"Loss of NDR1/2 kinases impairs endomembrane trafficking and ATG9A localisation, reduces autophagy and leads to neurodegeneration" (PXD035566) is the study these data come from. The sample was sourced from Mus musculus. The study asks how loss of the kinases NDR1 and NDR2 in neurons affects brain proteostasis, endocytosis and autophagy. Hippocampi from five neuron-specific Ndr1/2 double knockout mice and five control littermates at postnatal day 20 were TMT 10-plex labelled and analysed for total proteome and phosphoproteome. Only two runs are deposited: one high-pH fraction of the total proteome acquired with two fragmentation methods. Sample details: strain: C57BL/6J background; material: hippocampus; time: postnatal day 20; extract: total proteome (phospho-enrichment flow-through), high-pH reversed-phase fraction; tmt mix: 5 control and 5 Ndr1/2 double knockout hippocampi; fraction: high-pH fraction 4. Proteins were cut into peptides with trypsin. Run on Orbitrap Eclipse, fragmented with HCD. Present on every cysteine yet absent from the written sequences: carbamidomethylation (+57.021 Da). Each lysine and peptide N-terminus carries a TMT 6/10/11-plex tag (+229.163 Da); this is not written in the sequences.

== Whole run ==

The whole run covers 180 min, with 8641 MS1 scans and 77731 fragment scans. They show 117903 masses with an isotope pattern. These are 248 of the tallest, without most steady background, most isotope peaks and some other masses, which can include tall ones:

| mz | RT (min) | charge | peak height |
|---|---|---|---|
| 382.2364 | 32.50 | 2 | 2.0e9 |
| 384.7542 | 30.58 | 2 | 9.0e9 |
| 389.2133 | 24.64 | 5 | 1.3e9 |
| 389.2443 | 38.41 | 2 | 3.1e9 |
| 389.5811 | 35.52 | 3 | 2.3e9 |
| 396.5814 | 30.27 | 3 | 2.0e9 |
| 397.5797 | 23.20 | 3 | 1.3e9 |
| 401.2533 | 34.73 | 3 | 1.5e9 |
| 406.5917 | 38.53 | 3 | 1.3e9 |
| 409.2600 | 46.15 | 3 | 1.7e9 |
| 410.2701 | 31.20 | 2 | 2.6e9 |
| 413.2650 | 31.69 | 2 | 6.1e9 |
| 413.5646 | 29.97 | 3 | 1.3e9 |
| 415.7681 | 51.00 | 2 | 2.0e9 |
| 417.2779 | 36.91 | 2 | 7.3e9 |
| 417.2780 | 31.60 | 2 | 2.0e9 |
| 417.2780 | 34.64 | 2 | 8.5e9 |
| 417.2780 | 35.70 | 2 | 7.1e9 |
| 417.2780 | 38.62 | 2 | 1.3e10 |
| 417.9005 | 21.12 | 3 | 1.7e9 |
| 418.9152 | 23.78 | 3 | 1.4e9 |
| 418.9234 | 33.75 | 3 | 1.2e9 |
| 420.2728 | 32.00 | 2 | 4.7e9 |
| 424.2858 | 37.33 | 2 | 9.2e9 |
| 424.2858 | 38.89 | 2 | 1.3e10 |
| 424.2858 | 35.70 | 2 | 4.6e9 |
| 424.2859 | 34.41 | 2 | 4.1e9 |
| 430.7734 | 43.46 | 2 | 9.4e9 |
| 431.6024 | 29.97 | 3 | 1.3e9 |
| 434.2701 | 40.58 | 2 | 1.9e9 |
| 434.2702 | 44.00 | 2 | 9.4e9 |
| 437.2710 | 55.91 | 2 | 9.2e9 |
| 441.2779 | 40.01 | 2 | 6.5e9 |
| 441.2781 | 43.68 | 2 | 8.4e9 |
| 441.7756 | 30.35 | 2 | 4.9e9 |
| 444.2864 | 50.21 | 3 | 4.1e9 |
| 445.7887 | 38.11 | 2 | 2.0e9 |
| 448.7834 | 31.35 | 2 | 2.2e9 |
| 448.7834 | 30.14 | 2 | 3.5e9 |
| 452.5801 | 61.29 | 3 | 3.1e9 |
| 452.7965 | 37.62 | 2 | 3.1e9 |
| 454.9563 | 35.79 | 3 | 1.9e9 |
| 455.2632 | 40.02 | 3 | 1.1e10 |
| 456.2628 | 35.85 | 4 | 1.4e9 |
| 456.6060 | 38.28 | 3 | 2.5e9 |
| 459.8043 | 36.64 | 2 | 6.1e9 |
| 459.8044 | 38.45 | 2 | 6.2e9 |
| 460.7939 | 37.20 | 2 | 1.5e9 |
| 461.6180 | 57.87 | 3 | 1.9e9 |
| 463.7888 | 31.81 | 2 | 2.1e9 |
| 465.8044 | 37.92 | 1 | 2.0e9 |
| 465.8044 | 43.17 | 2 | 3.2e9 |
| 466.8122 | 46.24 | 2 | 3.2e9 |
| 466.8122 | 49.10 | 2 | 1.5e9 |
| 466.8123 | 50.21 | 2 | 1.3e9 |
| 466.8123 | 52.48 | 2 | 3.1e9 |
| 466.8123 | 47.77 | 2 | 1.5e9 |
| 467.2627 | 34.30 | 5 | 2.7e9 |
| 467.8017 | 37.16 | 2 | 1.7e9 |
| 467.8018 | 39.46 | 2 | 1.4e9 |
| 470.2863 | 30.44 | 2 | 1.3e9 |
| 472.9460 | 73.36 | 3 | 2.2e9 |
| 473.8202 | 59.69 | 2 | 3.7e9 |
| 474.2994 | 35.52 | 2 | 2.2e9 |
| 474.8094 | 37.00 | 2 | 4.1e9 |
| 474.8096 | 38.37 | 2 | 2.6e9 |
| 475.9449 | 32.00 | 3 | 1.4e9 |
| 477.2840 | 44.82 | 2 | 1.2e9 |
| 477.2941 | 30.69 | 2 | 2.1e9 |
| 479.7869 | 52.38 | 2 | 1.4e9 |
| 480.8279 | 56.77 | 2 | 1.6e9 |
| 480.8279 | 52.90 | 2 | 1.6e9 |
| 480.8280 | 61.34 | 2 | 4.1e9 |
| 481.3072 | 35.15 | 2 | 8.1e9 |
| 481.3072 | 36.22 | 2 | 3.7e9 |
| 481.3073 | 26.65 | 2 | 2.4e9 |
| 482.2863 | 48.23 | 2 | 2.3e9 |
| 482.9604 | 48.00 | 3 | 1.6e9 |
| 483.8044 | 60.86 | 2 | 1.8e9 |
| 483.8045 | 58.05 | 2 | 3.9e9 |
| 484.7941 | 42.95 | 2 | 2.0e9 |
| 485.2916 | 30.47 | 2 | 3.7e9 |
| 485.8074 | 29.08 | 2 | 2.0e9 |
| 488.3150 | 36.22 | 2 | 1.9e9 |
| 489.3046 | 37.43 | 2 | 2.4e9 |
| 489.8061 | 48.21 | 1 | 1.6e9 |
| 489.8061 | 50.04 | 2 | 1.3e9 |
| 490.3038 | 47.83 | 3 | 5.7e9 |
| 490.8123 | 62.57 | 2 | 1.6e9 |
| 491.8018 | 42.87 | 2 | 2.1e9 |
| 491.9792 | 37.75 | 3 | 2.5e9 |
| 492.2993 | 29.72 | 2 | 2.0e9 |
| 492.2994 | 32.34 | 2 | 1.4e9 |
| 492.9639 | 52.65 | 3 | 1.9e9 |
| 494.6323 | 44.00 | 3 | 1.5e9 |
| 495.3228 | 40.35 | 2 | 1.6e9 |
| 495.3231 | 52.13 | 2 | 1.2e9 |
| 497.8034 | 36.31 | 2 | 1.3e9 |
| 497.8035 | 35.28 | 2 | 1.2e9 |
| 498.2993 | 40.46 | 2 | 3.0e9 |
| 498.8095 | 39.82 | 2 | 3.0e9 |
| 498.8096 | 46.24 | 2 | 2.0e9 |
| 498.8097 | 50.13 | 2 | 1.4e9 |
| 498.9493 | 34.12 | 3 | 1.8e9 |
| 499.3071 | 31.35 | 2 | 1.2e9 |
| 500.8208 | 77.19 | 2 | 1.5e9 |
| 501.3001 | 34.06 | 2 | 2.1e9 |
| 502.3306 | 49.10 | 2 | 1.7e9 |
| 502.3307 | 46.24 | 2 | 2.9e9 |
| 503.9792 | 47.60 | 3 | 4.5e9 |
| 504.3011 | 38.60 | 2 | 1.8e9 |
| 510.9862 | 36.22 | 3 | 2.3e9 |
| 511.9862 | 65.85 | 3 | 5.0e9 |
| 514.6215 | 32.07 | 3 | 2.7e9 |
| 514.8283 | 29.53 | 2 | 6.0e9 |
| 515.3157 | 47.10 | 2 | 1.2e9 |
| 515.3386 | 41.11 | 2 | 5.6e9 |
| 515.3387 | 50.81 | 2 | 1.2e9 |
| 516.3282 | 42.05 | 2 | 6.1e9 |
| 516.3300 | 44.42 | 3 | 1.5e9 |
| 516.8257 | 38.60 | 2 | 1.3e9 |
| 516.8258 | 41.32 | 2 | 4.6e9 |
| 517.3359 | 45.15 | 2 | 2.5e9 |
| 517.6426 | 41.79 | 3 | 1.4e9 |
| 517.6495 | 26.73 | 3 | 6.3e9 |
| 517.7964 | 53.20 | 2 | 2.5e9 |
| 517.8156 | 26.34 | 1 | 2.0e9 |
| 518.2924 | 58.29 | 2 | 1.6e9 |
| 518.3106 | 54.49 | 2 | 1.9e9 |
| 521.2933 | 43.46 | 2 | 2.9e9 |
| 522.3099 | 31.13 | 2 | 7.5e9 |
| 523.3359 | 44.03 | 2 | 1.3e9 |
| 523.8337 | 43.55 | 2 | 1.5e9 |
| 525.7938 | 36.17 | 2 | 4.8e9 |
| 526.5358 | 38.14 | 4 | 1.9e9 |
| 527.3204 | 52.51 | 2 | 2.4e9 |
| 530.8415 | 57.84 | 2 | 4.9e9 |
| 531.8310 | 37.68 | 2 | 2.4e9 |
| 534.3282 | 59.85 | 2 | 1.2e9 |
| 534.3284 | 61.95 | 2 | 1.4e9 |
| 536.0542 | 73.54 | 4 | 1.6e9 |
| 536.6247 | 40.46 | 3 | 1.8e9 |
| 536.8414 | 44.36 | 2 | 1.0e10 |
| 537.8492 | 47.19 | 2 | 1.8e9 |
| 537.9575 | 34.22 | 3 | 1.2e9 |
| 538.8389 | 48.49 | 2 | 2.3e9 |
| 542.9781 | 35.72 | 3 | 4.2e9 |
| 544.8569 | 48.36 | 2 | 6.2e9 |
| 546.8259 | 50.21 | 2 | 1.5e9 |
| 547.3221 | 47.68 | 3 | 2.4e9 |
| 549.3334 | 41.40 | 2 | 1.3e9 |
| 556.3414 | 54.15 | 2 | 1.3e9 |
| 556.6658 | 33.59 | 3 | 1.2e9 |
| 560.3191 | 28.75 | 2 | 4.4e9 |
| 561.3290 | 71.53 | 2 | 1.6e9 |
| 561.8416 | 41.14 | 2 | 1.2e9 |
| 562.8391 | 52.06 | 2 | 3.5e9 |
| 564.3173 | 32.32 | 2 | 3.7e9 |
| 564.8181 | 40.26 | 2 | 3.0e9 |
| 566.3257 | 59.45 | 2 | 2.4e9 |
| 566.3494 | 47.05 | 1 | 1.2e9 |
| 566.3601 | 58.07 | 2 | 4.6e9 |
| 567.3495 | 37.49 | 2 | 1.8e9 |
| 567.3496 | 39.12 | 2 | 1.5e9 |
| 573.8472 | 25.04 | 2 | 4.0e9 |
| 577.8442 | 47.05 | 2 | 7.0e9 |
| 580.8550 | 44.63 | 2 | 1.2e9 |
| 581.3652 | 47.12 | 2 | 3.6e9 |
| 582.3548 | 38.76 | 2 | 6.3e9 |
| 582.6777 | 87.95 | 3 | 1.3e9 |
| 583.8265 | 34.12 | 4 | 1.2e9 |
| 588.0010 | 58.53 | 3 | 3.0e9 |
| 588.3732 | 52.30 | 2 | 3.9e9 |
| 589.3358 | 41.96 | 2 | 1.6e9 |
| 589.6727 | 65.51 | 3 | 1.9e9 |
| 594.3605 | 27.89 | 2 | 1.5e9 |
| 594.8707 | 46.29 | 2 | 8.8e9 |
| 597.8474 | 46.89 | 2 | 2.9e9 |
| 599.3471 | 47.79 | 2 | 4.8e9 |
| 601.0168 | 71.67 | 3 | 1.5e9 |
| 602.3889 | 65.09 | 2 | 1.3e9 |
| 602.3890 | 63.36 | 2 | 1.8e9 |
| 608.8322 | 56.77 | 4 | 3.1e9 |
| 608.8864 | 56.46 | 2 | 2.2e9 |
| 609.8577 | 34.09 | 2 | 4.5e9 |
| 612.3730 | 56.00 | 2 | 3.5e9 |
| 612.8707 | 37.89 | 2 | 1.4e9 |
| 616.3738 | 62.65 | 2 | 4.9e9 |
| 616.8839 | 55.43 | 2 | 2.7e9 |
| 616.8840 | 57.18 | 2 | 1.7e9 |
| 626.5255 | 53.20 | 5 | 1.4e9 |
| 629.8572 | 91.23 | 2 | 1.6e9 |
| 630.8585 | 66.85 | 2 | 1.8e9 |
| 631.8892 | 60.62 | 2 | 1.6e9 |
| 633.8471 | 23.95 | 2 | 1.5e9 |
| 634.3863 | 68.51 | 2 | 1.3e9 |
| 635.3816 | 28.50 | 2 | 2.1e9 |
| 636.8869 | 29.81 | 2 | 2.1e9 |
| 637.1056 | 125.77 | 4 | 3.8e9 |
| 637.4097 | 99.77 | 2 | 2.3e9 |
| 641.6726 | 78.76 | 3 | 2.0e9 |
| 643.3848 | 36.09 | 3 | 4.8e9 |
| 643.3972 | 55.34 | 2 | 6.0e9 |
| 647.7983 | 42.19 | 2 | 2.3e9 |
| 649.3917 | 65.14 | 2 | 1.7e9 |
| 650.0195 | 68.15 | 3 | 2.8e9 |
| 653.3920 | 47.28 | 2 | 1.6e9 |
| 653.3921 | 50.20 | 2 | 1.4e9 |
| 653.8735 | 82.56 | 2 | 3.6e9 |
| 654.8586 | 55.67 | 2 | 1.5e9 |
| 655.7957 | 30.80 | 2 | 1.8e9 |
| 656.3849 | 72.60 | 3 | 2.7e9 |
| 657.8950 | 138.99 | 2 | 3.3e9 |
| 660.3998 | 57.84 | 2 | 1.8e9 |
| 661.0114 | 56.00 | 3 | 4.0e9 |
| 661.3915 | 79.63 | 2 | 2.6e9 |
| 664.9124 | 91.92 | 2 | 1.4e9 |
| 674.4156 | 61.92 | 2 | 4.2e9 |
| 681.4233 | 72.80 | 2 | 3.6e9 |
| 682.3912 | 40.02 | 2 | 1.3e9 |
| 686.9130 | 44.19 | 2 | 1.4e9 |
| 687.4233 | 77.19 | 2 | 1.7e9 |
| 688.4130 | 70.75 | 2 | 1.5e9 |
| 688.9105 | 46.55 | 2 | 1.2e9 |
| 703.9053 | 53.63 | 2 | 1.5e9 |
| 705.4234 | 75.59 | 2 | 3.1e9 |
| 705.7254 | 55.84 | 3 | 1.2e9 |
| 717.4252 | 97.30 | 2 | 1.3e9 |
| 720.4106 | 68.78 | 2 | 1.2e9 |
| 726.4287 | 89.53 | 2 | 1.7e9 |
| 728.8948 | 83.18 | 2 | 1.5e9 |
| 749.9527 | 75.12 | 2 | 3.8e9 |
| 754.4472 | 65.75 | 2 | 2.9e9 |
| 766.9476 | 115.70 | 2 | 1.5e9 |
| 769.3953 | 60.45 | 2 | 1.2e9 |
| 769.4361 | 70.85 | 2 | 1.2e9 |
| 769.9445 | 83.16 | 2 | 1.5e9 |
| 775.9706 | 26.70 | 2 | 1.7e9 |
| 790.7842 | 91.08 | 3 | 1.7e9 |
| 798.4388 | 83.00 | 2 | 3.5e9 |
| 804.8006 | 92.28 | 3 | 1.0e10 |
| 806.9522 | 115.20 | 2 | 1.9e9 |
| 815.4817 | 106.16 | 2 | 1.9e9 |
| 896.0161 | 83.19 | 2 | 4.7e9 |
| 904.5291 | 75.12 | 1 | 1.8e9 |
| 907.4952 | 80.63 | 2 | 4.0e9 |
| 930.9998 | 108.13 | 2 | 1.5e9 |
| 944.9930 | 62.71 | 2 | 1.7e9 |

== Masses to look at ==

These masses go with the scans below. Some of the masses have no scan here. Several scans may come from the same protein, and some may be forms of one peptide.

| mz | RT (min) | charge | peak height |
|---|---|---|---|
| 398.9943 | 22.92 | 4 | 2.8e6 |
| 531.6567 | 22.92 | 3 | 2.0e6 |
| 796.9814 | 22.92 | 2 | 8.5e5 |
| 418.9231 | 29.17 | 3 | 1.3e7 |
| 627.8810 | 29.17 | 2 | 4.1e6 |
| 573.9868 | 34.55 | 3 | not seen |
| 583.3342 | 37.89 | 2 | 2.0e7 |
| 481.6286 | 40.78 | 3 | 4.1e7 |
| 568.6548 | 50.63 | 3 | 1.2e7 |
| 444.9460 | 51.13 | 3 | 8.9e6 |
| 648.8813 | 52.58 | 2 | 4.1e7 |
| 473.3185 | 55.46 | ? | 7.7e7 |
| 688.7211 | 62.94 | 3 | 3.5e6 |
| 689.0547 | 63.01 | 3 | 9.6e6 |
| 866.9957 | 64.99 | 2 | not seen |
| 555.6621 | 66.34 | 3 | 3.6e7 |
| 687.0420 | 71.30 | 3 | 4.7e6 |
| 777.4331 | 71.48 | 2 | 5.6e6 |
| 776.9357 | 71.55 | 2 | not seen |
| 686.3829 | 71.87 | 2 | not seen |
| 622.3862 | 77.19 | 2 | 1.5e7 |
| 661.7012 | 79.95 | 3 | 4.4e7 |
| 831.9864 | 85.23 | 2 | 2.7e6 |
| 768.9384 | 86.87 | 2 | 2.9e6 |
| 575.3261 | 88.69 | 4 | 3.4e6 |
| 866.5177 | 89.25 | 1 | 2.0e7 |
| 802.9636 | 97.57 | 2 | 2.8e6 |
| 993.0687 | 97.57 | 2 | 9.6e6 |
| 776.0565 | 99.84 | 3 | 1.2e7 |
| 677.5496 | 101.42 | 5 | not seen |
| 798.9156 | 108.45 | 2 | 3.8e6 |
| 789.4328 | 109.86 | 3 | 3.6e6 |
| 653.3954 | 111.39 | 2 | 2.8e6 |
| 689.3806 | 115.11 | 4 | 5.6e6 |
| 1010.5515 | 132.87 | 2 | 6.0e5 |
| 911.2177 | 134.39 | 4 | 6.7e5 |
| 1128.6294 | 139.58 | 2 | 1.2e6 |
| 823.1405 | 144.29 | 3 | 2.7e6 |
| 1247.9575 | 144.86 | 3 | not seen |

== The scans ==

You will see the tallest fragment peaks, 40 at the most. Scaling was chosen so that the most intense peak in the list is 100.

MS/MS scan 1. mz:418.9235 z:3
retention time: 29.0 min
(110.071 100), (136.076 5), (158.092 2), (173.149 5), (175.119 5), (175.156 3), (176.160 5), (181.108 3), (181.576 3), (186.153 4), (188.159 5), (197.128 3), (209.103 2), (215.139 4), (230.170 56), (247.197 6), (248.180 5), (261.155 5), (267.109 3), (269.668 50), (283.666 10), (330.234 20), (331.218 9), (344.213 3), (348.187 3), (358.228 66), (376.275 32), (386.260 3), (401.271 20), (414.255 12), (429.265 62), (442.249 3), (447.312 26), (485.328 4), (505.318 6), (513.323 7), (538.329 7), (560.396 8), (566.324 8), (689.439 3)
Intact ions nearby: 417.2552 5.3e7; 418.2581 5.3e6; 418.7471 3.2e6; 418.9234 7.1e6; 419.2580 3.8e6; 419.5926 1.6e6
Sequence: QAHELAK
Estimated confidence: high
Runners-up: -
Peak identities: H immonium = 110.07, internal AH-CO = 181.11, internal AH = 209.10, cleaved tag = 230.17, internal HE = 267.11, b3(2+) = 283.67, a1 = 330.23, b4(2+) = 348.19, b1 = 358.23, y1 = 376.28, a2 = 401.27, b2 = 429.27, y2 = 447.31, a3 = 538.33, y3 = 560.40, b3 = 566.32, y4 = 689.44

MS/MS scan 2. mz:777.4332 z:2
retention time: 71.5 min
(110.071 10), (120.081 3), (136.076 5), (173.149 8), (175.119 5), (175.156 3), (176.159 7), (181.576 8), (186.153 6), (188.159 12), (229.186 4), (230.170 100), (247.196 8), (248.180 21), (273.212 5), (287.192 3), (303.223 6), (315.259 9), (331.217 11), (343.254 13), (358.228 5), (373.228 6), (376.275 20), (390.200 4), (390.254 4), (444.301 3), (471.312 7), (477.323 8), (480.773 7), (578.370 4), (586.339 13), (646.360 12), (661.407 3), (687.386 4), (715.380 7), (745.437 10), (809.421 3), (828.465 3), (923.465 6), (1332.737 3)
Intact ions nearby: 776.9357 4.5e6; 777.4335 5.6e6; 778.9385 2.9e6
Sequence: LQDELM[+15.9949]TTK picked at isotope +1
Estimated confidence: fairly high
Runners-up: -
Peak identities: cleaved tag = 230.17, a1 = 315.26, b1 = 343.25, y1 = 376.28, b2 = 471.31, y2 = 477.32, y3 = 578.37, b3 = 586.34, y4-CH4SO = 661.41, a4 = 687.39, b4 = 715.38, b5 = 828.47

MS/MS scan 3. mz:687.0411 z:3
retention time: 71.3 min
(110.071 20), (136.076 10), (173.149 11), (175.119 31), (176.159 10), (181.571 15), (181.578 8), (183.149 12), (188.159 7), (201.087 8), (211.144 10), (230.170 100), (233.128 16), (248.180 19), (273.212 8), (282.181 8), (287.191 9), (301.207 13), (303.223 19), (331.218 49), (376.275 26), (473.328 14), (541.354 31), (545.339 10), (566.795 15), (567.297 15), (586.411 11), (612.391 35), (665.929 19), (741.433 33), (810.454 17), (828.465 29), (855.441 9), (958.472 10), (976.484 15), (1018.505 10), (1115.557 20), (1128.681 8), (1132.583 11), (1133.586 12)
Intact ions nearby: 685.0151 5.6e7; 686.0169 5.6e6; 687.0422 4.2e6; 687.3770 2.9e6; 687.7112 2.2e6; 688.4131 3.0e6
Sequence: TPLAESVPYGEAVANRR
Estimated confidence: fairly high
Runners-up: -
Peak identities: Y immonium = 136.08, y1 = 175.12, internal PL-CO = 183.15, internal AE = 201.09, internal PL = 211.14, cleaved tag = 230.17, internal PLA = 282.18, a1 = 303.22, b1 = 331.22, b3 = 541.35, y10(2+) = 566.80, y10(2+) 13C = 567.30, b4 = 612.39, b5 = 741.43, b6-H2O = 810.45, b6 = 828.47, y8-NH3 = 855.44, y9-NH3 = 1018.51, y10-NH3 = 1115.56, y10 = 1132.58, y10 13C = 1133.59

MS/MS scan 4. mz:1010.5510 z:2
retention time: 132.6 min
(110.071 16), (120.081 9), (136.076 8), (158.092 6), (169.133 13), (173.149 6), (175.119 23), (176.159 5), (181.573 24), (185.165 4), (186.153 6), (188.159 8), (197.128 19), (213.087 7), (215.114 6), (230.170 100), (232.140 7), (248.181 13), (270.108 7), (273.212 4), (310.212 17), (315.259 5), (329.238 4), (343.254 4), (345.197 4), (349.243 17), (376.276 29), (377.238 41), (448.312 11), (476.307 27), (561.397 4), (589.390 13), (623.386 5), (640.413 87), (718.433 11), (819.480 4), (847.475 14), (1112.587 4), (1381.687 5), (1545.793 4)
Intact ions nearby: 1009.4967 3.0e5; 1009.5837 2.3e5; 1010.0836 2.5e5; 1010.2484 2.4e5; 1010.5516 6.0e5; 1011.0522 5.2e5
Sequence: FVIEEYTGPDPVLVGR
Estimated confidence: high
Runners-up: -
Peak identities: F immonium = 120.08, Y immonium = 136.08, y1-NH3 = 158.09, internal PV-CO = 169.13, y1 = 175.12, internal PV = 197.13, internal PD = 213.09, y2-NH3 = 215.11, cleaved tag = 230.17, y2 = 232.14, internal GPD = 270.11, internal PVL = 310.21, a1 = 349.24, b1 = 377.24, a2 = 448.31, b2 = 476.31, a3 = 561.40, b3 = 589.39, y6-NH3 = 623.39, y6 = 640.41, b4 = 718.43, a5 = 819.48, b5 = 847.48

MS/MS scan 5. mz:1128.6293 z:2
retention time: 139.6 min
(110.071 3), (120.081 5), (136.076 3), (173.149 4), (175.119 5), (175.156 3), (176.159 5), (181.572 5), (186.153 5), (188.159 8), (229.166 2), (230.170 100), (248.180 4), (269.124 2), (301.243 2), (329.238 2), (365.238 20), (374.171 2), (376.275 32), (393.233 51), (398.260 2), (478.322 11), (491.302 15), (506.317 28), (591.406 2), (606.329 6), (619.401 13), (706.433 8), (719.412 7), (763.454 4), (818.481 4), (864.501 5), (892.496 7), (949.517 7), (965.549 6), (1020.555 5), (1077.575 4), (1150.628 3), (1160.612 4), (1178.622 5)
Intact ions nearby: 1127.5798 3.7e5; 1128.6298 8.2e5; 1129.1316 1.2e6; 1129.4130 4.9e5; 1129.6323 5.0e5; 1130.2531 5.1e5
Sequence: YILSGEGAGTIFVIDDK
Estimated confidence: high
Runners-up: -
Peak identities: F immonium = 120.08, Y immonium = 136.08, cleaved tag = 230.17, a1 = 365.24, y1 = 376.28, b1 = 393.23, a2 = 478.32, y2 = 491.30, b2 = 506.32, a3 = 591.41, y3 = 606.33, b3 = 619.40, b4 = 706.43, y4 = 719.41, b5 = 763.45, y5 = 818.48, a6 = 864.50, b6 = 892.50, b7 = 949.52, y6 = 965.55, b8 = 1020.56, b9 = 1077.58, a10 = 1150.63, b10-H2O = 1160.61, b10 = 1178.62

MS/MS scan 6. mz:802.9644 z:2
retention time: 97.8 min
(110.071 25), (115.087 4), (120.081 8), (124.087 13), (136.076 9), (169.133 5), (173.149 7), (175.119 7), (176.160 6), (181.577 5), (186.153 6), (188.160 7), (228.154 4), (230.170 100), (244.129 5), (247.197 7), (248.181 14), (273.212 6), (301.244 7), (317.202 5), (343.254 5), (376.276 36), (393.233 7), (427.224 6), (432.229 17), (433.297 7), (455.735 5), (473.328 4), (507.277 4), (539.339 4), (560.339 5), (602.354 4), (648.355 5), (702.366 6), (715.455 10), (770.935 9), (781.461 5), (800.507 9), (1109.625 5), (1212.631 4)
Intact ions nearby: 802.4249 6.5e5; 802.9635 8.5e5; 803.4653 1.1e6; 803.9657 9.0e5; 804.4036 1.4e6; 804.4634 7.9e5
Sequence: LGAMVLDQNGK picked at isotope +1
Estimated confidence: low
Runners-up: -
Peak identities: cleaved tag = 230.17, b1 = 343.25, y1 = 376.28, y2 = 433.30, b4 = 602.35

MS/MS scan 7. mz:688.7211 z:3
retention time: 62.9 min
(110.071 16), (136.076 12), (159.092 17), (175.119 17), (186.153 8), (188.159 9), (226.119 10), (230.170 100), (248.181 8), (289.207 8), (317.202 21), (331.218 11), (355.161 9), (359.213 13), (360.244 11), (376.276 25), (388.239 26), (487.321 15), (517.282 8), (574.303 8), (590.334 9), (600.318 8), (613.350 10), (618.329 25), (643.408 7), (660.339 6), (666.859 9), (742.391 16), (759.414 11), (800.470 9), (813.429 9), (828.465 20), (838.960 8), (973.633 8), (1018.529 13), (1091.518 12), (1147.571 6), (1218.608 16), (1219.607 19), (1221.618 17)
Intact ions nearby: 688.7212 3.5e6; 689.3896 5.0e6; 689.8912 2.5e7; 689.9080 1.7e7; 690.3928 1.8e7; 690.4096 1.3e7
Sequence: SAPQEAYDVTLQRK
Estimated confidence: high
Runners-up: -
Peak identities: Y immonium = 136.08, cleaved tag = 230.17, a1 = 289.21, b1 = 317.20, internal PQE = 355.16, a2 = 360.24, y1 = 376.28, b2 = 388.24, y6(2+) = 487.32, b4 = 613.35, y3-NH3 = 643.41, b5 = 742.39, b6 = 813.43, y12(2+) = 838.96, y6 = 973.63, b8 = 1091.52
Apparently also in the isolation window: ETGTPIWTSR (2+, m/z 688.87): y1 = 175.12, b3 = 517.28, b4 = 618.33, y6 = 759.41, b6 = 828.47, y9 = 1018.53

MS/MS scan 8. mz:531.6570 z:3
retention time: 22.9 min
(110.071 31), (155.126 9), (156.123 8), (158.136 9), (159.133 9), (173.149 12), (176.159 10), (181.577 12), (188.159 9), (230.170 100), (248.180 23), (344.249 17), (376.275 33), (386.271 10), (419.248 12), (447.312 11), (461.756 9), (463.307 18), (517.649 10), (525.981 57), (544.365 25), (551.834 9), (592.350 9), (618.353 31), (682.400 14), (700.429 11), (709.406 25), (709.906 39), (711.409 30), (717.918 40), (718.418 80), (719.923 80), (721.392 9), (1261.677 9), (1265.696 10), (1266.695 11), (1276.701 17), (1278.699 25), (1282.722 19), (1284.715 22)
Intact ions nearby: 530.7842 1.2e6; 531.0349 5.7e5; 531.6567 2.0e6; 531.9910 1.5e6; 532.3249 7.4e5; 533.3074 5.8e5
Sequence: RKEEESK
Estimated confidence: fairly high
Runners-up: -
Peak identities: cleaved tag = 230.17, y1 = 376.28, b1 = 386.27, y2 = 463.31, parent-NH3(3+) = 525.98, y3 = 592.35, y4 = 721.39

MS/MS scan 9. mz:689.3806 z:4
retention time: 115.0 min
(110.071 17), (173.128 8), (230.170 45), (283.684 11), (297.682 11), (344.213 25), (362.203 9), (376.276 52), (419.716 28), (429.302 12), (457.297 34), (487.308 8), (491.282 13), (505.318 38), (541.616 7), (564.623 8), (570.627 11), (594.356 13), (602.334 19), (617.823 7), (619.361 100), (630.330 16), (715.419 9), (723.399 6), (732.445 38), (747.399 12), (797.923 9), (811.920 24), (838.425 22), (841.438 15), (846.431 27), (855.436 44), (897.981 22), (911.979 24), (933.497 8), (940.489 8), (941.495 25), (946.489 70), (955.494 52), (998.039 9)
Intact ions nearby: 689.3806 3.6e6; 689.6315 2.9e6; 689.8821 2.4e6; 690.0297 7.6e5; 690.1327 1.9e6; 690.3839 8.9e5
Sequence: NLHEDLSGRLEESLSIINEK
Estimated confidence: high
Runners-up: -
Peak identities: H immonium = 110.07, cleaved tag = 230.17, b3(2+) = 297.68, b1 = 344.21, b4(2+) = 362.20, y1 = 376.28, b5(2+) = 419.72, a2 = 429.30, b2 = 457.30, y2-H2O = 487.31, y2 = 505.32, b12(3+) = 541.62, b13(3+) = 570.63, b3 = 594.36, y3-NH3 = 602.33, b9-NH3(2+) = 617.82, y3 = 619.36, y4-NH3 = 715.42, b4 = 723.40, y4 = 732.45, b11(2+) = 747.40, b12(2+) = 811.92, b5 = 838.43, b13-H2O(2+) = 846.43, b13(2+) = 855.44, b14(2+) = 911.98, b6-H2O = 933.50, b15-H2O(2+) = 946.49, b15(2+) = 955.49

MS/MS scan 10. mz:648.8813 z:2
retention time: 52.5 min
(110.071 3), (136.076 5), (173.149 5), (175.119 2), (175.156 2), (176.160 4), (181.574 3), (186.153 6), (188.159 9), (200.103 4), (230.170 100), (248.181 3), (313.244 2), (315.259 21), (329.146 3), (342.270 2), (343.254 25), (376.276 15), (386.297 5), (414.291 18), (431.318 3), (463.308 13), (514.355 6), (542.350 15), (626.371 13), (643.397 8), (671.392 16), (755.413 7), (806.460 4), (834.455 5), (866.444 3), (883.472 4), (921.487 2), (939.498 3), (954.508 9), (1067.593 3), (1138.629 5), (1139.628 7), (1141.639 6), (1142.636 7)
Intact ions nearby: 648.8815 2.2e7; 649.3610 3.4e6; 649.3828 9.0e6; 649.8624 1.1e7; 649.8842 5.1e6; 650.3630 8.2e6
Sequence: LAQEYSK
Estimated confidence: high
Runners-up: -
Peak identities: Y immonium = 136.08, internal AQ = 200.10, cleaved tag = 230.17, a1 = 315.26, internal AQE = 329.15, b1 = 343.25, y1 = 376.28, a2 = 386.30, b2 = 414.29, y2 = 463.31, a3 = 514.36, b3 = 542.35, y3 = 626.37, a4 = 643.40, b4 = 671.39, y4 = 755.41, a5 = 806.46, b5 = 834.46, y5-NH3 = 866.44, y5 = 883.47, b6 = 921.49, y6 = 954.51

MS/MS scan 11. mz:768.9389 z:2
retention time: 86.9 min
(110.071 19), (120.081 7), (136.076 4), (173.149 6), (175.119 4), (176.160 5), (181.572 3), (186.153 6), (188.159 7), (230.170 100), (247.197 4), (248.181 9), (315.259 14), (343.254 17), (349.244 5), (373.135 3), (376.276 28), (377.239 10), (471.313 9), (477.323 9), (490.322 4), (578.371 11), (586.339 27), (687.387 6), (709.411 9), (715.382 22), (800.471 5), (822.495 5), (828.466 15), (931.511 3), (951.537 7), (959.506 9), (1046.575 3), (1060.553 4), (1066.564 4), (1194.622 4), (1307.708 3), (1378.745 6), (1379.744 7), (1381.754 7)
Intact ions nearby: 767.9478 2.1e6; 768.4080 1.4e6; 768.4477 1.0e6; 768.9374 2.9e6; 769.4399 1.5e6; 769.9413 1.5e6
Sequence: LQDELMTTK
Estimated confidence: high
Runners-up: -
Peak identities: cleaved tag = 230.17, a1 = 315.26, b1 = 343.25, internal QDE = 373.14, y1 = 376.28, b2 = 471.31, y2 = 477.32, y3 = 578.37, b3 = 586.34, a4 = 687.39, y4 = 709.41, b4 = 715.38, a5 = 800.47, y5 = 822.50, b5 = 828.47, a6 = 931.51, y6 = 951.54, b6 = 959.51, b7 = 1060.55, y7 = 1066.56, y8 = 1194.62

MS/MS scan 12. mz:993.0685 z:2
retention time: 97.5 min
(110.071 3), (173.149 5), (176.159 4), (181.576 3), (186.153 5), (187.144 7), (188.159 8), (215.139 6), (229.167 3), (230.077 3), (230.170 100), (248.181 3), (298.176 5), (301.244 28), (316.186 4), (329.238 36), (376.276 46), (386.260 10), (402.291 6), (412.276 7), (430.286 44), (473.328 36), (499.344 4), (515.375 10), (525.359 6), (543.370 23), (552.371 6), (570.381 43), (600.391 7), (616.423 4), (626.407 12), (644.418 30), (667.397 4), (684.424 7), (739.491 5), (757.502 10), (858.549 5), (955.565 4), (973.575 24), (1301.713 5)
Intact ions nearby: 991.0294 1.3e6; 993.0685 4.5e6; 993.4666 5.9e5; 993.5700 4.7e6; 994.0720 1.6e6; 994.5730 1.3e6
Sequence: VTITLTDVNDNPPK
Estimated confidence: high
Runners-up: -
Peak identities: internal TI-CO = 187.14, internal TI = 215.14, internal ND = 230.08, cleaved tag = 230.17, internal TIT-H2O = 298.18, a1 = 301.24, internal TIT = 316.19, b1 = 329.24, y1 = 376.28, a2 = 402.29, b2-H2O = 412.28, b2 = 430.29, y2 = 473.33, a3 = 515.38, b3-H2O = 525.36, b3 = 543.37, y3-H2O = 552.37, y3 = 570.38, a4 = 616.42, b4-H2O = 626.41, b4 = 644.42, y4-NH3 = 667.40, y4 = 684.42, b5-H2O = 739.49, b5 = 757.50, b6 = 858.55, b7-H2O = 955.57, b7 = 973.58, b10 = 1301.71

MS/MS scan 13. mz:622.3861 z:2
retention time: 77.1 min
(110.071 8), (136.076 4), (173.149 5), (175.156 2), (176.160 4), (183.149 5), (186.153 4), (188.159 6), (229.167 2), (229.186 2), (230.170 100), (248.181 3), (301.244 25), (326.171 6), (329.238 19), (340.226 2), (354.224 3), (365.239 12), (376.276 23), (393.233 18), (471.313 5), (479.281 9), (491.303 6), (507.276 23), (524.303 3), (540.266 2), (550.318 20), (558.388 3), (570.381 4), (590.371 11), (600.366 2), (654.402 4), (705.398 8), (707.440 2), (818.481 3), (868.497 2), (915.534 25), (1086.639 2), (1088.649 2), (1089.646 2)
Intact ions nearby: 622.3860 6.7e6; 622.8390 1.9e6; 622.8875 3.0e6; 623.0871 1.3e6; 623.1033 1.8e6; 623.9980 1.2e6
Sequence: VPIDVDK
Estimated confidence: high
Runners-up: -
Peak identities: cleaved tag = 230.17, a1 = 301.24, internal PID = 326.17, b1 = 329.24, y1 = 376.28, y2 = 491.30, internal PIDVD = 540.27, y3 = 590.37, b4 = 654.40, y4 = 705.40, y5 = 818.48, b6 = 868.50, y6 = 915.53

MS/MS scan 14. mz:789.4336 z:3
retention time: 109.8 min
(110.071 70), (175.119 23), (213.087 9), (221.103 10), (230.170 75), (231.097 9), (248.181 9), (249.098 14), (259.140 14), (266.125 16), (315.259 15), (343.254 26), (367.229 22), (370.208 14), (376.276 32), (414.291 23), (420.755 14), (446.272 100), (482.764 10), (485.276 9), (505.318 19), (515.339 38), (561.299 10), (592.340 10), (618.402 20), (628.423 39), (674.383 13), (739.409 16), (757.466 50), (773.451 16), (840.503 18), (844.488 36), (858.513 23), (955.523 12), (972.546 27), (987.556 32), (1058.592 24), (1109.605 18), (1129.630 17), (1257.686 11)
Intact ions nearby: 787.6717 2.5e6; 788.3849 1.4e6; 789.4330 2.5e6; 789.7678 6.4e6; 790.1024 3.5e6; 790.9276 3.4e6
Sequence: LATLETEAAQHQAVIDGLTR
Estimated confidence: high
Runners-up: -
Peak identities: H immonium = 110.07, y1 = 175.12, internal ET-H2O = 213.09, cleaved tag = 230.17, internal ET = 231.10, y2-NH3 = 259.14, internal QH = 266.13, a1 = 315.26, b1 = 343.25, b2 = 414.29, y4 = 446.27, b3 = 515.34, y5 = 561.30, b4 = 628.42, y6 = 674.38, b5 = 757.47, y7 = 773.45, b6-H2O = 840.50, y8 = 844.49, b6 = 858.51, y9-NH3 = 955.52, y9 = 972.55, b7 = 987.56, b8 = 1058.59, y10 = 1109.61, b9 = 1129.63, b10 = 1257.69

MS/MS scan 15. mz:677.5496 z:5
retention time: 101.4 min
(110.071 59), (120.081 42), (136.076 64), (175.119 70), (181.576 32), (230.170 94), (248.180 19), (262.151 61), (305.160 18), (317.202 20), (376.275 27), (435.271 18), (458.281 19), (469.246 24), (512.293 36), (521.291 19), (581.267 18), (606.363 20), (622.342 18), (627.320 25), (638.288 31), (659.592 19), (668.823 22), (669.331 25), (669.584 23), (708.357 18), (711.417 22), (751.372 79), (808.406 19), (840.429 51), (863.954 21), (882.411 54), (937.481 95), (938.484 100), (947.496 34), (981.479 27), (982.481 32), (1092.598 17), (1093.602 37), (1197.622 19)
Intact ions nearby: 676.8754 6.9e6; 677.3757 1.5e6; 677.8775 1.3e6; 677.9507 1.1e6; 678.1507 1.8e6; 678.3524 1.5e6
Sequence: SFGTEDRPTDRPAPPREEIYEYIIFR
Estimated confidence: fairly high
Runners-up: -
Peak identities: F immonium = 120.08, Y immonium = 136.08, y1 = 175.12, cleaved tag = 230.17, y2-NH3 = 305.16, b1 = 317.20, y3 = 435.27, b3 = 521.29, b4 = 622.34, y5 = 711.42, y15-NH3(2+) = 938.48

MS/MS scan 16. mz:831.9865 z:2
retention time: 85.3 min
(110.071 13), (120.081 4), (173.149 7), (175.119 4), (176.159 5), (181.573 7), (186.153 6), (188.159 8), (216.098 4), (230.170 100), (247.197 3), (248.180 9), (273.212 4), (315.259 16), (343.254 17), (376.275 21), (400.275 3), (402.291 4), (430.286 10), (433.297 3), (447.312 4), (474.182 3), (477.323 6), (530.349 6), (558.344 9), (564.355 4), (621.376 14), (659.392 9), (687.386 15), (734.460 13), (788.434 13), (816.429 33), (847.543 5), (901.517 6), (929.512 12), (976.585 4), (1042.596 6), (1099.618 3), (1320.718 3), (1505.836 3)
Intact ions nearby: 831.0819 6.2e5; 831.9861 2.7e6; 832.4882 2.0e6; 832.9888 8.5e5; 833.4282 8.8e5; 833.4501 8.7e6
Sequence: LSQEEILGSTK
Estimated confidence: high
Runners-up: -
Peak identities: internal SQ = 216.10, cleaved tag = 230.17, a1 = 315.26, b1 = 343.25, y1 = 376.28, a2 = 402.29, b2 = 430.29, internal SQEE = 474.18, y2 = 477.32, a3 = 530.35, b3 = 558.34, y3 = 564.36, y4 = 621.38, a4 = 659.39, b4 = 687.39, y5 = 734.46, a5 = 788.43, b5 = 816.43, y6 = 847.54, a6 = 901.52, b6 = 929.51, y7 = 976.59, b7 = 1042.60, b8 = 1099.62, y10 = 1320.72

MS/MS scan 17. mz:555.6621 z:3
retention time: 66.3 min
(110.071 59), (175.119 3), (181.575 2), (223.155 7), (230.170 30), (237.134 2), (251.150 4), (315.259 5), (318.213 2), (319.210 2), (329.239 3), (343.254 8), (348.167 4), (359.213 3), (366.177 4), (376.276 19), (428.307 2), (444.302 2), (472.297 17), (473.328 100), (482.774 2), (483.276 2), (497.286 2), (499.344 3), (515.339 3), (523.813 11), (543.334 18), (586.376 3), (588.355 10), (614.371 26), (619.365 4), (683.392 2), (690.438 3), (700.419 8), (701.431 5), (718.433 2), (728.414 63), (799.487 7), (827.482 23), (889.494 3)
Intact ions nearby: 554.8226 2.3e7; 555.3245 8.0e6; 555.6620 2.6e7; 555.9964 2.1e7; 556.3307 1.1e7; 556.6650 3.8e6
Sequence: IEAANVHIDPK
Estimated confidence: high
Runners-up: -
Peak identities: H immonium = 110.07, internal HI-CO = 223.16, cleaved tag = 230.17, internal VH = 237.13, internal HI = 251.15, a1 = 315.26, b1 = 343.25, internal HID = 366.18, y1 = 376.28, a2 = 444.30, b2 = 472.30, y2 = 473.33, b7(2+) = 482.77, b7(2+) 13C = 483.28, a3 = 515.34, b3 = 543.33, a4 = 586.38, y3 = 588.36, b4 = 614.37, a5 = 700.42, b5 = 728.41, a6 = 799.49, b6 = 827.48

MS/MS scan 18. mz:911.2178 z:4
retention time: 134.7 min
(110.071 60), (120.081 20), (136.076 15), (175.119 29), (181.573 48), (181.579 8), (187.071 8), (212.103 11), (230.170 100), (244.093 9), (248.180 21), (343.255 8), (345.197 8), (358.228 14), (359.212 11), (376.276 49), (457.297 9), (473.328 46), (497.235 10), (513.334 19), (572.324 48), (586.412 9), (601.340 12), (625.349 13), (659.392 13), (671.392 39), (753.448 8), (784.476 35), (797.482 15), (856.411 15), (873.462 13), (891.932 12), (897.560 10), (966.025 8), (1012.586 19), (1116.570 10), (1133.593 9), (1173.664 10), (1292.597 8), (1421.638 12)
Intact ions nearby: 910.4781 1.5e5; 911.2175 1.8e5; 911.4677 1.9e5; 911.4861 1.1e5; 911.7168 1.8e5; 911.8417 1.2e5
Sequence: QVDVLIDTCHGEDALPNGLDVTFEVTELRR picked at isotope +1
Estimated confidence: fairly high
Runners-up: -
Peak identities: H immonium = 110.07, F immonium = 120.08, y1 = 175.12, internal GE = 187.07, internal PN = 212.10, cleaved tag = 230.17, b1 = 358.23, b2 = 457.30, internal PNGLD = 497.24, b3 = 572.32, y10(2+) = 625.35, b4 = 671.39, b5 = 784.48, b13(2+) = 856.41, y15(2+) = 873.46, b14(2+) = 891.93, b6 = 897.56, b7 = 1012.59, y9-NH3 = 1133.59

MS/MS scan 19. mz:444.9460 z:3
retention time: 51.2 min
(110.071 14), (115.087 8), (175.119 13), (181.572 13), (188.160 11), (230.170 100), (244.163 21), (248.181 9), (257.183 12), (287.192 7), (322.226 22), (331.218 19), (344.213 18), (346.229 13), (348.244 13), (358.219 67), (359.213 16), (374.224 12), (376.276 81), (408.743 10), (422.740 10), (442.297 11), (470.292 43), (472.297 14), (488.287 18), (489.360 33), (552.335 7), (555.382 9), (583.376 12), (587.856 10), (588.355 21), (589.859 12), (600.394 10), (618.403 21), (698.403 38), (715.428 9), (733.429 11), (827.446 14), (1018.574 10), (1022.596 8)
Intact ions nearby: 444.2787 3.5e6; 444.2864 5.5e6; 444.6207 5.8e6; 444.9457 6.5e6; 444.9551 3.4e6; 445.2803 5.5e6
Sequence: TRLDELK
Estimated confidence: high
Runners-up: -
Peak identities: cleaved tag = 230.17, b2(2+) = 244.16, b1 = 331.22, b4(2+) = 358.22, y1 = 376.28, b5(2+) = 422.74, b2-NH3 = 470.29, y2 = 489.36, b3-NH3 = 583.38, y3-H2O = 600.39, y3 = 618.40, b4-NH3 = 698.40, b4 = 715.43, y4 = 733.43, b5-NH3 = 827.45

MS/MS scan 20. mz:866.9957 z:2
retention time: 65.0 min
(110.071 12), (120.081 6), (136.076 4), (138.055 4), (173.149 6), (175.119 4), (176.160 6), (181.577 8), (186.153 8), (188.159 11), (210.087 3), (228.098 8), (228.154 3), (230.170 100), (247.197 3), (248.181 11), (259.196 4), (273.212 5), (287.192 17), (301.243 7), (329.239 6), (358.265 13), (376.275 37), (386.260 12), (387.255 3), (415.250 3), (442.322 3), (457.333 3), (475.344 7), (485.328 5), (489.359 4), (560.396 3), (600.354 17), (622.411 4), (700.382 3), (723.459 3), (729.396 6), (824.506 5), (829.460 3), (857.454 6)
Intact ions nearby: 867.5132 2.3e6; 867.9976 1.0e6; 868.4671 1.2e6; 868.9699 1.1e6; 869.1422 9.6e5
Sequence: GVVDEQASSAALK
Estimated confidence: high
Runners-up: -
Peak identities: cleaved tag = 230.17, a1 = 259.20, b1 = 287.19, a2 = 358.27, y1 = 376.28, b2 = 386.26, a3 = 457.33, b3 = 485.33, y2 = 489.36, y3 = 560.40, b4 = 600.35, b5 = 729.40, a6 = 829.46, b6 = 857.45

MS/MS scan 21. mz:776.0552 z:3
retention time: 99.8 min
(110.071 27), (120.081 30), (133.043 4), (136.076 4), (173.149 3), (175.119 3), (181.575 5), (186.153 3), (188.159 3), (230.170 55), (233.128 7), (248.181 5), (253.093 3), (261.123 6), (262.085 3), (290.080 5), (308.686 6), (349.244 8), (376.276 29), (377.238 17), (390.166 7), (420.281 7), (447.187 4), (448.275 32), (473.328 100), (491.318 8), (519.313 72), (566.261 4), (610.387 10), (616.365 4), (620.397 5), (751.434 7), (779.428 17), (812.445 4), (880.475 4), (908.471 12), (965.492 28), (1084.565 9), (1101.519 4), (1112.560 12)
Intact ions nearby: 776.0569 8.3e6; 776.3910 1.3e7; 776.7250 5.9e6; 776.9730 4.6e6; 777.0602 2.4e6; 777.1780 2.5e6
Sequence: FAAPYEGFICESDHPK
Estimated confidence: high
Runners-up: -
Peak identities: H immonium = 110.07, F immonium = 120.08, C(cam) immonium = 133.04, Y immonium = 136.08, cleaved tag = 230.17, internal PY-CO = 233.13, internal DH = 253.09, internal PY = 261.12, internal CE-CO = 262.09, internal CE = 290.08, a1 = 349.24, y1 = 376.28, b1 = 377.24, internal PYE = 390.17, a2 = 420.28, internal PYEG = 447.19, b2 = 448.28, y2 = 473.33, a3 = 491.32, b3 = 519.31, y3 = 610.39, b4 = 616.37, a5 = 751.43, b5 = 779.43, y5 = 812.45, a6 = 880.48, b6 = 908.47, b7 = 965.49, a8 = 1084.57, y7 = 1101.52, b8 = 1112.56

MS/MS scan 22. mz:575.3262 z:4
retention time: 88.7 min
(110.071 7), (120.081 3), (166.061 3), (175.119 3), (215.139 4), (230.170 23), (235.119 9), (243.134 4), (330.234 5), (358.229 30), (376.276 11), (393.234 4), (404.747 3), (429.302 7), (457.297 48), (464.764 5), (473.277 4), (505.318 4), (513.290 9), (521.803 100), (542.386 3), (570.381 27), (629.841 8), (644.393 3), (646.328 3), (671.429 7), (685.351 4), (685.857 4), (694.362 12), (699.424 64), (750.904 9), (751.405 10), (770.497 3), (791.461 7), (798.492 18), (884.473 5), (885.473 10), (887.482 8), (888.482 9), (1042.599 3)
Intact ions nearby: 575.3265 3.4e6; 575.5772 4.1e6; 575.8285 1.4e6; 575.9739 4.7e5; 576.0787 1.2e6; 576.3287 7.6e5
Sequence: QVIEVLETDPHFREK
Estimated confidence: high
Runners-up: -
Peak identities: H immonium = 110.07, F immonium = 120.08, internal IE-CO = 215.14, cleaved tag = 230.17, internal PH = 235.12, internal IE = 243.13, a1 = 330.23, b1 = 358.23, y1 = 376.28, y4(2+) = 404.75, a2 = 429.30, b2 = 457.30, y5-NH3(2+) = 464.76, y5(2+) = 473.28, y2 = 505.32, y6-NH3(2+) = 513.29, y6(2+) = 521.80, a3 = 542.39, b3 = 570.38, y8(2+) = 629.84, y3-NH3 = 644.39, a4 = 671.43, y9-H2O(2+) = 685.35, y9-H2O(2+) 13C = 685.86, y9(2+) = 694.36, b4 = 699.42, y10(2+) = 750.90, y10(2+) 13C = 751.41, a5 = 770.50, y4-NH3 = 791.46, b5 = 798.49, b13-H2O(2+) = 888.48, y6 = 1042.60

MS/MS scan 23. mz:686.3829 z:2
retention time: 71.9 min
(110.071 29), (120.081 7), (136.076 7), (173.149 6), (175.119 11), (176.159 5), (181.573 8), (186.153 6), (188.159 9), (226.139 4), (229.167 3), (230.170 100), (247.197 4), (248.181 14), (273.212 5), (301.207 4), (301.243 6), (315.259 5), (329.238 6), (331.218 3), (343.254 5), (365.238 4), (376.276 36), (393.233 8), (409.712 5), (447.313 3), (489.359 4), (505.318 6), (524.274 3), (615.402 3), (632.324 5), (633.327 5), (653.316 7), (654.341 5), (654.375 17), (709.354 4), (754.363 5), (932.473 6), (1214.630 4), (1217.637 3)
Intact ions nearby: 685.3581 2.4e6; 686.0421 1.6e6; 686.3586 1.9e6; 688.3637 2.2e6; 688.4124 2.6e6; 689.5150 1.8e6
Sequence: YMETIEK
Estimated confidence: high
Runners-up: -
Peak identities: Y immonium = 136.08, cleaved tag = 230.17, a1 = 365.24, y1 = 376.28, b1 = 393.23, y2 = 505.32, b2 = 524.27, b3 = 653.32, b4 = 754.36

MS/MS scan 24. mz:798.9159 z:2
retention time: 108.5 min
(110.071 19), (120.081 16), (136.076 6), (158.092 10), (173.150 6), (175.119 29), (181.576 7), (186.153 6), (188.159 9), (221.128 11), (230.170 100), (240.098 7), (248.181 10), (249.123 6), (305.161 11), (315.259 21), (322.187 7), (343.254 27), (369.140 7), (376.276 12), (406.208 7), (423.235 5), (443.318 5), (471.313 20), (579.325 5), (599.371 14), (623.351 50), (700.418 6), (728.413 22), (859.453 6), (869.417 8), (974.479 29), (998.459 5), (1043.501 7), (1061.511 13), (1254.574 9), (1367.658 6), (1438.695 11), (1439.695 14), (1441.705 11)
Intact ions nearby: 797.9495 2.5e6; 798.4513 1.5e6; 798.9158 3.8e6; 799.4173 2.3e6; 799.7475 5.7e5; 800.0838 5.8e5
Sequence: LQQEMDSLTFR
Estimated confidence: high
Runners-up: -
Peak identities: F immonium = 120.08, y1-NH3 = 158.09, y1 = 175.12, internal TF-CO = 221.13, cleaved tag = 230.17, internal TF = 249.12, y2-NH3 = 305.16, a1 = 315.26, y2 = 322.19, b1 = 343.25, y3-NH3 = 406.21, y3 = 423.24, a2 = 443.32, b2 = 471.31, b3 = 599.37, y5 = 623.35, a4 = 700.42, b4 = 728.41, b5 = 859.45, y7 = 869.42, b6 = 974.48, y8 = 998.46, b7-H2O = 1043.50, b7 = 1061.51, y10 = 1254.57

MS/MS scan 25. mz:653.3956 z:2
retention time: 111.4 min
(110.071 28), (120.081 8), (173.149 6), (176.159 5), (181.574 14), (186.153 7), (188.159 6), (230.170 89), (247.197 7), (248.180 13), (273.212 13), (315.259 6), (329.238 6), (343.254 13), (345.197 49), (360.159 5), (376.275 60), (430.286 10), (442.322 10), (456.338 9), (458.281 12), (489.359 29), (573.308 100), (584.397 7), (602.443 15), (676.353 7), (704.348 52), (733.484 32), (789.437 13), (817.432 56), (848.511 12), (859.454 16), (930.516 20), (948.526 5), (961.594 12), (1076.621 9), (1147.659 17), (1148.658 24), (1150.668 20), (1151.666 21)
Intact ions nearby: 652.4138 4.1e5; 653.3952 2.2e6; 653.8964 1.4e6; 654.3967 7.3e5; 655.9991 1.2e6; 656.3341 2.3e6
Sequence: DLDMLIK
Estimated confidence: high
Runners-up: -
Peak identities: cleaved tag = 230.17, b1 = 345.20, internal LDM = 360.16, y1 = 376.28, a2 = 430.29, b2 = 458.28, y2 = 489.36, b3 = 573.31, y3 = 602.44, a4 = 676.35, b4 = 704.35, y4 = 733.48, a5 = 789.44, b5 = 817.43, y5 = 848.51, b6 = 930.52, y6 = 961.59

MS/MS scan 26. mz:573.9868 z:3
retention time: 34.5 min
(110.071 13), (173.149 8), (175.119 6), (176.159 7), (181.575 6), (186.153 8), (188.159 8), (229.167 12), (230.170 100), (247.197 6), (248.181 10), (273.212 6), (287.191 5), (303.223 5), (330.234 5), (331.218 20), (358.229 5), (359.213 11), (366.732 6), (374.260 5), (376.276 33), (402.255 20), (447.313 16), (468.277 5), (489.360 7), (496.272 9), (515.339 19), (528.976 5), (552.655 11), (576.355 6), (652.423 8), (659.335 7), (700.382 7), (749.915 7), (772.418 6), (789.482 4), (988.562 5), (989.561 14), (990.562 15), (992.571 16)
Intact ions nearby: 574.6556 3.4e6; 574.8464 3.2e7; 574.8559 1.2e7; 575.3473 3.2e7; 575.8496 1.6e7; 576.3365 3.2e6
Sequence: TALPNM[+15.9949]DREAK
Estimated confidence: high
Runners-up: -
Peak identities: cleaved tag = 230.17, a1 = 303.22, b1 = 331.22, y4(2+) = 366.73, a2 = 374.26, y1 = 376.28, b2 = 402.26, y2 = 447.31, b3 = 515.34, parent-CH4SO(3+) = 552.66, y3 = 576.36

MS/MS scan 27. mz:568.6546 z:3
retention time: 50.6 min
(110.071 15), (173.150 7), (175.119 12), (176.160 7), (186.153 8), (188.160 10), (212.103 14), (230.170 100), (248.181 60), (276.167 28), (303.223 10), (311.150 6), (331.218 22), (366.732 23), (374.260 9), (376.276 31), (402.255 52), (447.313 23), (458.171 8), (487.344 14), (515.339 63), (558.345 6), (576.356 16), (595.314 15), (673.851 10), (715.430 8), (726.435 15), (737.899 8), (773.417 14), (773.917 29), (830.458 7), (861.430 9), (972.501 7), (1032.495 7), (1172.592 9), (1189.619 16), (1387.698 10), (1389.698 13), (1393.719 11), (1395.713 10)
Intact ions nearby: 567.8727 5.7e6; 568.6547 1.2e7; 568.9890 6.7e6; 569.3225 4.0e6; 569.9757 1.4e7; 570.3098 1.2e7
Against scan 26, this peptide measures about 16.00 Da lighter. Recurring here: that scan's b1, b2, b3, y1, y2, y3 and y4(2+).
Sequence: TALPNMDREAK
Estimated confidence: high
Runners-up: -
Peak identities: internal PN = 212.10, cleaved tag = 230.17, a1 = 303.22, b1 = 331.22, y4(2+) = 366.73, a2 = 374.26, y1 = 376.28, b2 = 402.26, y2 = 447.31, internal PNMD = 458.17, a3 = 487.34, b3 = 515.34, y3-H2O = 558.35, y3 = 576.36, y8(2+) = 595.31, y4-NH3 = 715.43, b5 = 726.44, y5-NH3 = 830.46, b7 = 972.50, y8-NH3 = 1172.59, y8 = 1189.62

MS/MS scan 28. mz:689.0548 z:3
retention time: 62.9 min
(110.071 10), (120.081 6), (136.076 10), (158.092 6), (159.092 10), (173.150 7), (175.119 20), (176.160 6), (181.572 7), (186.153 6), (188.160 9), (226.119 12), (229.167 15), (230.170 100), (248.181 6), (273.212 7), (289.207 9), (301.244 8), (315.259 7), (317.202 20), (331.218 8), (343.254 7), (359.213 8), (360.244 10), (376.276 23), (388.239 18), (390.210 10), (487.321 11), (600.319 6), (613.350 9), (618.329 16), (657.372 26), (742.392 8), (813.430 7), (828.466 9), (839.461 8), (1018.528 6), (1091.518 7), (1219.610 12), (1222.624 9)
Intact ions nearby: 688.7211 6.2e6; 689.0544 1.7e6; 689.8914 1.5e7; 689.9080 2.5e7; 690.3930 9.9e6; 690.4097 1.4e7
Sequence: SAPQEAYDVTLQRK picked at isotope +1
Estimated confidence: high
Runners-up: -
Peak identities: Y immonium = 136.08, cleaved tag = 230.17, a1 = 289.21, b1 = 317.20, a2 = 360.24, y1 = 376.28, b2 = 388.24, y6(2+) = 487.32, b4 = 613.35, b5 = 742.39, b6 = 813.43, b8 = 1091.52

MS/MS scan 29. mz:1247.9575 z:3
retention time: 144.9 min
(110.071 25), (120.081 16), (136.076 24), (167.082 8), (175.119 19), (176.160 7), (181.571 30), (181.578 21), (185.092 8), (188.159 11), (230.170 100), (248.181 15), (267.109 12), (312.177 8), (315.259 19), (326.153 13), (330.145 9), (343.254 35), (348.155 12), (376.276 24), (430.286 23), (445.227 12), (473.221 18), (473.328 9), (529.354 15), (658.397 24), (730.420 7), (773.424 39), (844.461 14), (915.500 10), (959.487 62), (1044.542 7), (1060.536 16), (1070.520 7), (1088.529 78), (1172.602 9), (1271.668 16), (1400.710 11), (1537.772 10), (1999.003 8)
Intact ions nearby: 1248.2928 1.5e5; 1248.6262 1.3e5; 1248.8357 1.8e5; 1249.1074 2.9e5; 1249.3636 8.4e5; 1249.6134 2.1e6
Sequence: ISVEDADEPPMFLAPSYIHEVQENAAAGTVVGR
Estimated confidence: high
Runners-up: -
Peak identities: H immonium = 110.07, F immonium = 120.08, Y immonium = 136.08, internal PS-H2O = 167.08, y1 = 175.12, internal PS = 185.09, cleaved tag = 230.17, internal HE = 267.11, a1 = 315.26, internal PPM = 326.15, internal PSY-H2O = 330.15, b1 = 343.25, internal PSY = 348.16, b2 = 430.29, internal PPMF = 473.22, b3 = 529.35, b4 = 658.40, y8 = 730.42, b5 = 773.42, b6 = 844.46, y10 = 915.50, b7 = 959.49, y11 = 1044.54, a8 = 1060.54, b8-H2O = 1070.52, b8 = 1088.53, y12 = 1172.60, y13 = 1271.67, y14 = 1400.71, y15 = 1537.77

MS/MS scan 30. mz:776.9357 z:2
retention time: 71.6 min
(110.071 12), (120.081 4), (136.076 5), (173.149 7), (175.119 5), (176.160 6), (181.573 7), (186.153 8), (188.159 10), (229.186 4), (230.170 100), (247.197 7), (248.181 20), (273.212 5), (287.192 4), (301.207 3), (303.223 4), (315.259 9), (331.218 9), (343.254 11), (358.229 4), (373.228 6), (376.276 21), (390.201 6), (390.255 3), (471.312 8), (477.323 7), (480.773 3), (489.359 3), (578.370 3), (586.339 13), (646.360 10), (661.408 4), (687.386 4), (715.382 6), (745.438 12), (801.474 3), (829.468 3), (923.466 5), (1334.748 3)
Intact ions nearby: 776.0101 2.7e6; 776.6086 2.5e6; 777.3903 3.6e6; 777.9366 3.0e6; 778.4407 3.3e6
Against scan 11, the neutral mass is about 15.99 Da heavier. Recurring here: that scan's b1, b2, b3, b4, y1, y2 and y3.
Sequence: LQDELM[+15.9949]TTK
Estimated confidence: high
Runners-up: -
Peak identities: cleaved tag = 230.17, a1 = 315.26, b1 = 343.25, y1 = 376.28, b2 = 471.31, y2 = 477.32, y3 = 578.37, b3 = 586.34, y4-CH4SO = 661.41, a4 = 687.39, b4 = 715.38

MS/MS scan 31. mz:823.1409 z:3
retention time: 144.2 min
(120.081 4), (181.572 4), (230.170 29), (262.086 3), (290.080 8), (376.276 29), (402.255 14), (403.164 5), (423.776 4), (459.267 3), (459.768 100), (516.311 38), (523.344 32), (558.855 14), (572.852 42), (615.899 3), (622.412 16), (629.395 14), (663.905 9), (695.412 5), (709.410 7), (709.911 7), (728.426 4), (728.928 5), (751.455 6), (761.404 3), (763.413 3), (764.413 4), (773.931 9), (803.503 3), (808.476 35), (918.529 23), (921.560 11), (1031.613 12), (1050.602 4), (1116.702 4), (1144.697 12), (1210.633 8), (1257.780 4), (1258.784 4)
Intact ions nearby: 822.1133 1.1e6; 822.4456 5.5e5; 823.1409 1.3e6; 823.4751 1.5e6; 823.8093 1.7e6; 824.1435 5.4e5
Sequence: TKDDIIICEIGEVFK
Estimated confidence: high
Runners-up: -
Peak identities: F immonium = 120.08, cleaved tag = 230.17, internal CE-CO = 262.09, internal CE = 290.08, y1 = 376.28, b3(2+) = 402.26, internal ICE = 403.16, b4(2+) = 459.77, b5(2+) = 516.31, y2 = 523.34, b6(2+) = 572.85, y3 = 622.41, b7(2+) = 629.40, b8(2+) = 709.41, b8(2+) 13C = 709.91, y4 = 751.46, b9(2+) = 773.93, b3 = 803.50, y5 = 808.48, b4 = 918.53, y6 = 921.56, b5 = 1031.61, y7 = 1050.60, a6 = 1116.70, b6 = 1144.70, y8 = 1210.63, b7 = 1257.78, b7 13C = 1258.78

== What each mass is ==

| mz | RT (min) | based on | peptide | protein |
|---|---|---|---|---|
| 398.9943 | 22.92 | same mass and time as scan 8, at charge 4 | RKEEESK | Nucb2 |
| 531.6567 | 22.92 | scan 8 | RKEEESK | Nucb2 |
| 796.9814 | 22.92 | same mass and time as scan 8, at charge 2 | RKEEESK | Nucb2 |
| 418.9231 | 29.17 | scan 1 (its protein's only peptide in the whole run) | QAHELAK | Nras (rests on one peptide) |
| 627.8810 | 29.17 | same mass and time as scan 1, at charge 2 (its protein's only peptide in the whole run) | QAHELAK | Nras (rests on one peptide) |
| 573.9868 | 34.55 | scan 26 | TALPNM[+15.9949]DREAK | Cdh11 (or a close relative) |
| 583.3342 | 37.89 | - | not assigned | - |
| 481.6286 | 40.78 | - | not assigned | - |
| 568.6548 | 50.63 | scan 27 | TALPNMDREAK | Cdh11 (or a close relative) |
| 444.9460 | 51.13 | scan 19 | TRLDELK | Nucb2 |
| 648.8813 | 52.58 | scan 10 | LAQEYSK | Ppp1r21 |
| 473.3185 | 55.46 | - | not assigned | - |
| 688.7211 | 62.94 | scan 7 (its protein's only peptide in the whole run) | SAPQEAYDVTLQRK | Magi3 (rests on one peptide) |
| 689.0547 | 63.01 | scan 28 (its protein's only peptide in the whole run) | SAPQEAYDVTLQRK picked at isotope +1 | Magi3 (rests on one peptide) |
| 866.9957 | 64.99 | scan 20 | GVVDEQASSAALK | Ppp1r21 |
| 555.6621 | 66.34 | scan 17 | IEAANVHIDPK | Cdh11 |
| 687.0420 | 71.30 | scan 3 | TPLAESVPYGEAVANRR | Ppp1r21 |
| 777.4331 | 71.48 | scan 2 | LQDELM[+15.9949]TTK picked at isotope +1 | Ppp1r21 |
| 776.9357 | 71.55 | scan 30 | LQDELM[+15.9949]TTK | Ppp1r21 |
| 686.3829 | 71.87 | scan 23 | YMETIEK | Ppp1r21 |
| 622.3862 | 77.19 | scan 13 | VPIDVDK | Nucb2 |
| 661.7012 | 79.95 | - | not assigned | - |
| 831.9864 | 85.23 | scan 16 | LSQEEILGSTK | Klc4 |
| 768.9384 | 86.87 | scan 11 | LQDELMTTK | Ppp1r21 |
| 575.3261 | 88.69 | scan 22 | QVIEVLETDPHFREK | Nucb2 |
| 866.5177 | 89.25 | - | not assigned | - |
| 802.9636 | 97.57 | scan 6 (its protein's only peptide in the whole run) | LGAMVLDQNGK picked at isotope +1 (uncertain) | Magi3, if the peptide is right (rests on one peptide) |
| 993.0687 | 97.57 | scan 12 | VTITLTDVNDNPPK | Cdh11 |
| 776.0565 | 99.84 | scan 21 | FAAPYEGFICESDHPK | Cdh11 |
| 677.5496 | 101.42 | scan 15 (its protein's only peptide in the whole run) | SFGTEDRPTDRPAPPREEIYEYIIFR | Lsm14b (rests on one peptide) |
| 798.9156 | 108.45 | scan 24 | LQQEMDSLTFR | Ppp1r21 |
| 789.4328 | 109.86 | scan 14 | LATLETEAAQHQAVIDGLTR | Ppp1r21 |
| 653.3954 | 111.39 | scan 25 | DLDMLIK | Nucb2 |
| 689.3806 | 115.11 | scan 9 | NLHEDLSGRLEESLSIINEK | Ppp1r21 |
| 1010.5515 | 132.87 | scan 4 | FVIEEYTGPDPVLVGR | Cdh11 |
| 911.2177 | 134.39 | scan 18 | QVDVLIDTCHGEDALPNGLDVTFEVTELRR picked at isotope +1 | Samm50 |
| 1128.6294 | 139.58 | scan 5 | YILSGEGAGTIFVIDDK | Cdh11 |
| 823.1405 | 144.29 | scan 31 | TKDDIIICEIGEVFK | Samm50 |
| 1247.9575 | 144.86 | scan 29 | ISVEDADEPPMFLAPSYIHEVQENAAAGTVVGR | Cdh11 |

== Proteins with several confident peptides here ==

- Scans 2, 3, 9, 10, 11, 14, 20, 23, 24 and 30: 8 peptides of Protein phosphatase 1 regulatory subunit 21 (Ppp1r21, Q3TDD9). These scans cover residues 13-19, 30-42, 55-65, 144-163, 165-171, 206-225, 533-549 and 727-735 of its 780 residues.
- Scans 4, 5, 12, 17, 21, 26, 27 and 29: 7 peptides of Cadherin-11 (Cdh11, P55288). These scans cover residues 61-76, 90-106, 219-229, 254-267, 347-357, 372-404 and 488-503 of its 796 residues. 1 of the peptides could also come from a close relative.
- Scans 8, 13, 19, 22 and 25: 5 peptides of Nucleobindin-2 (Nucb2, P81117). These scans cover residues 25-31, 60-74, 101-107, 154-160 and 200-206 of its 420 residues.
- Scans 18 and 31: 2 peptides of Sorting and assembly machinery component 50 homolog (Samm50, Q8BGH2). These scans cover residues 58-72 and 98-127 of its 469 residues.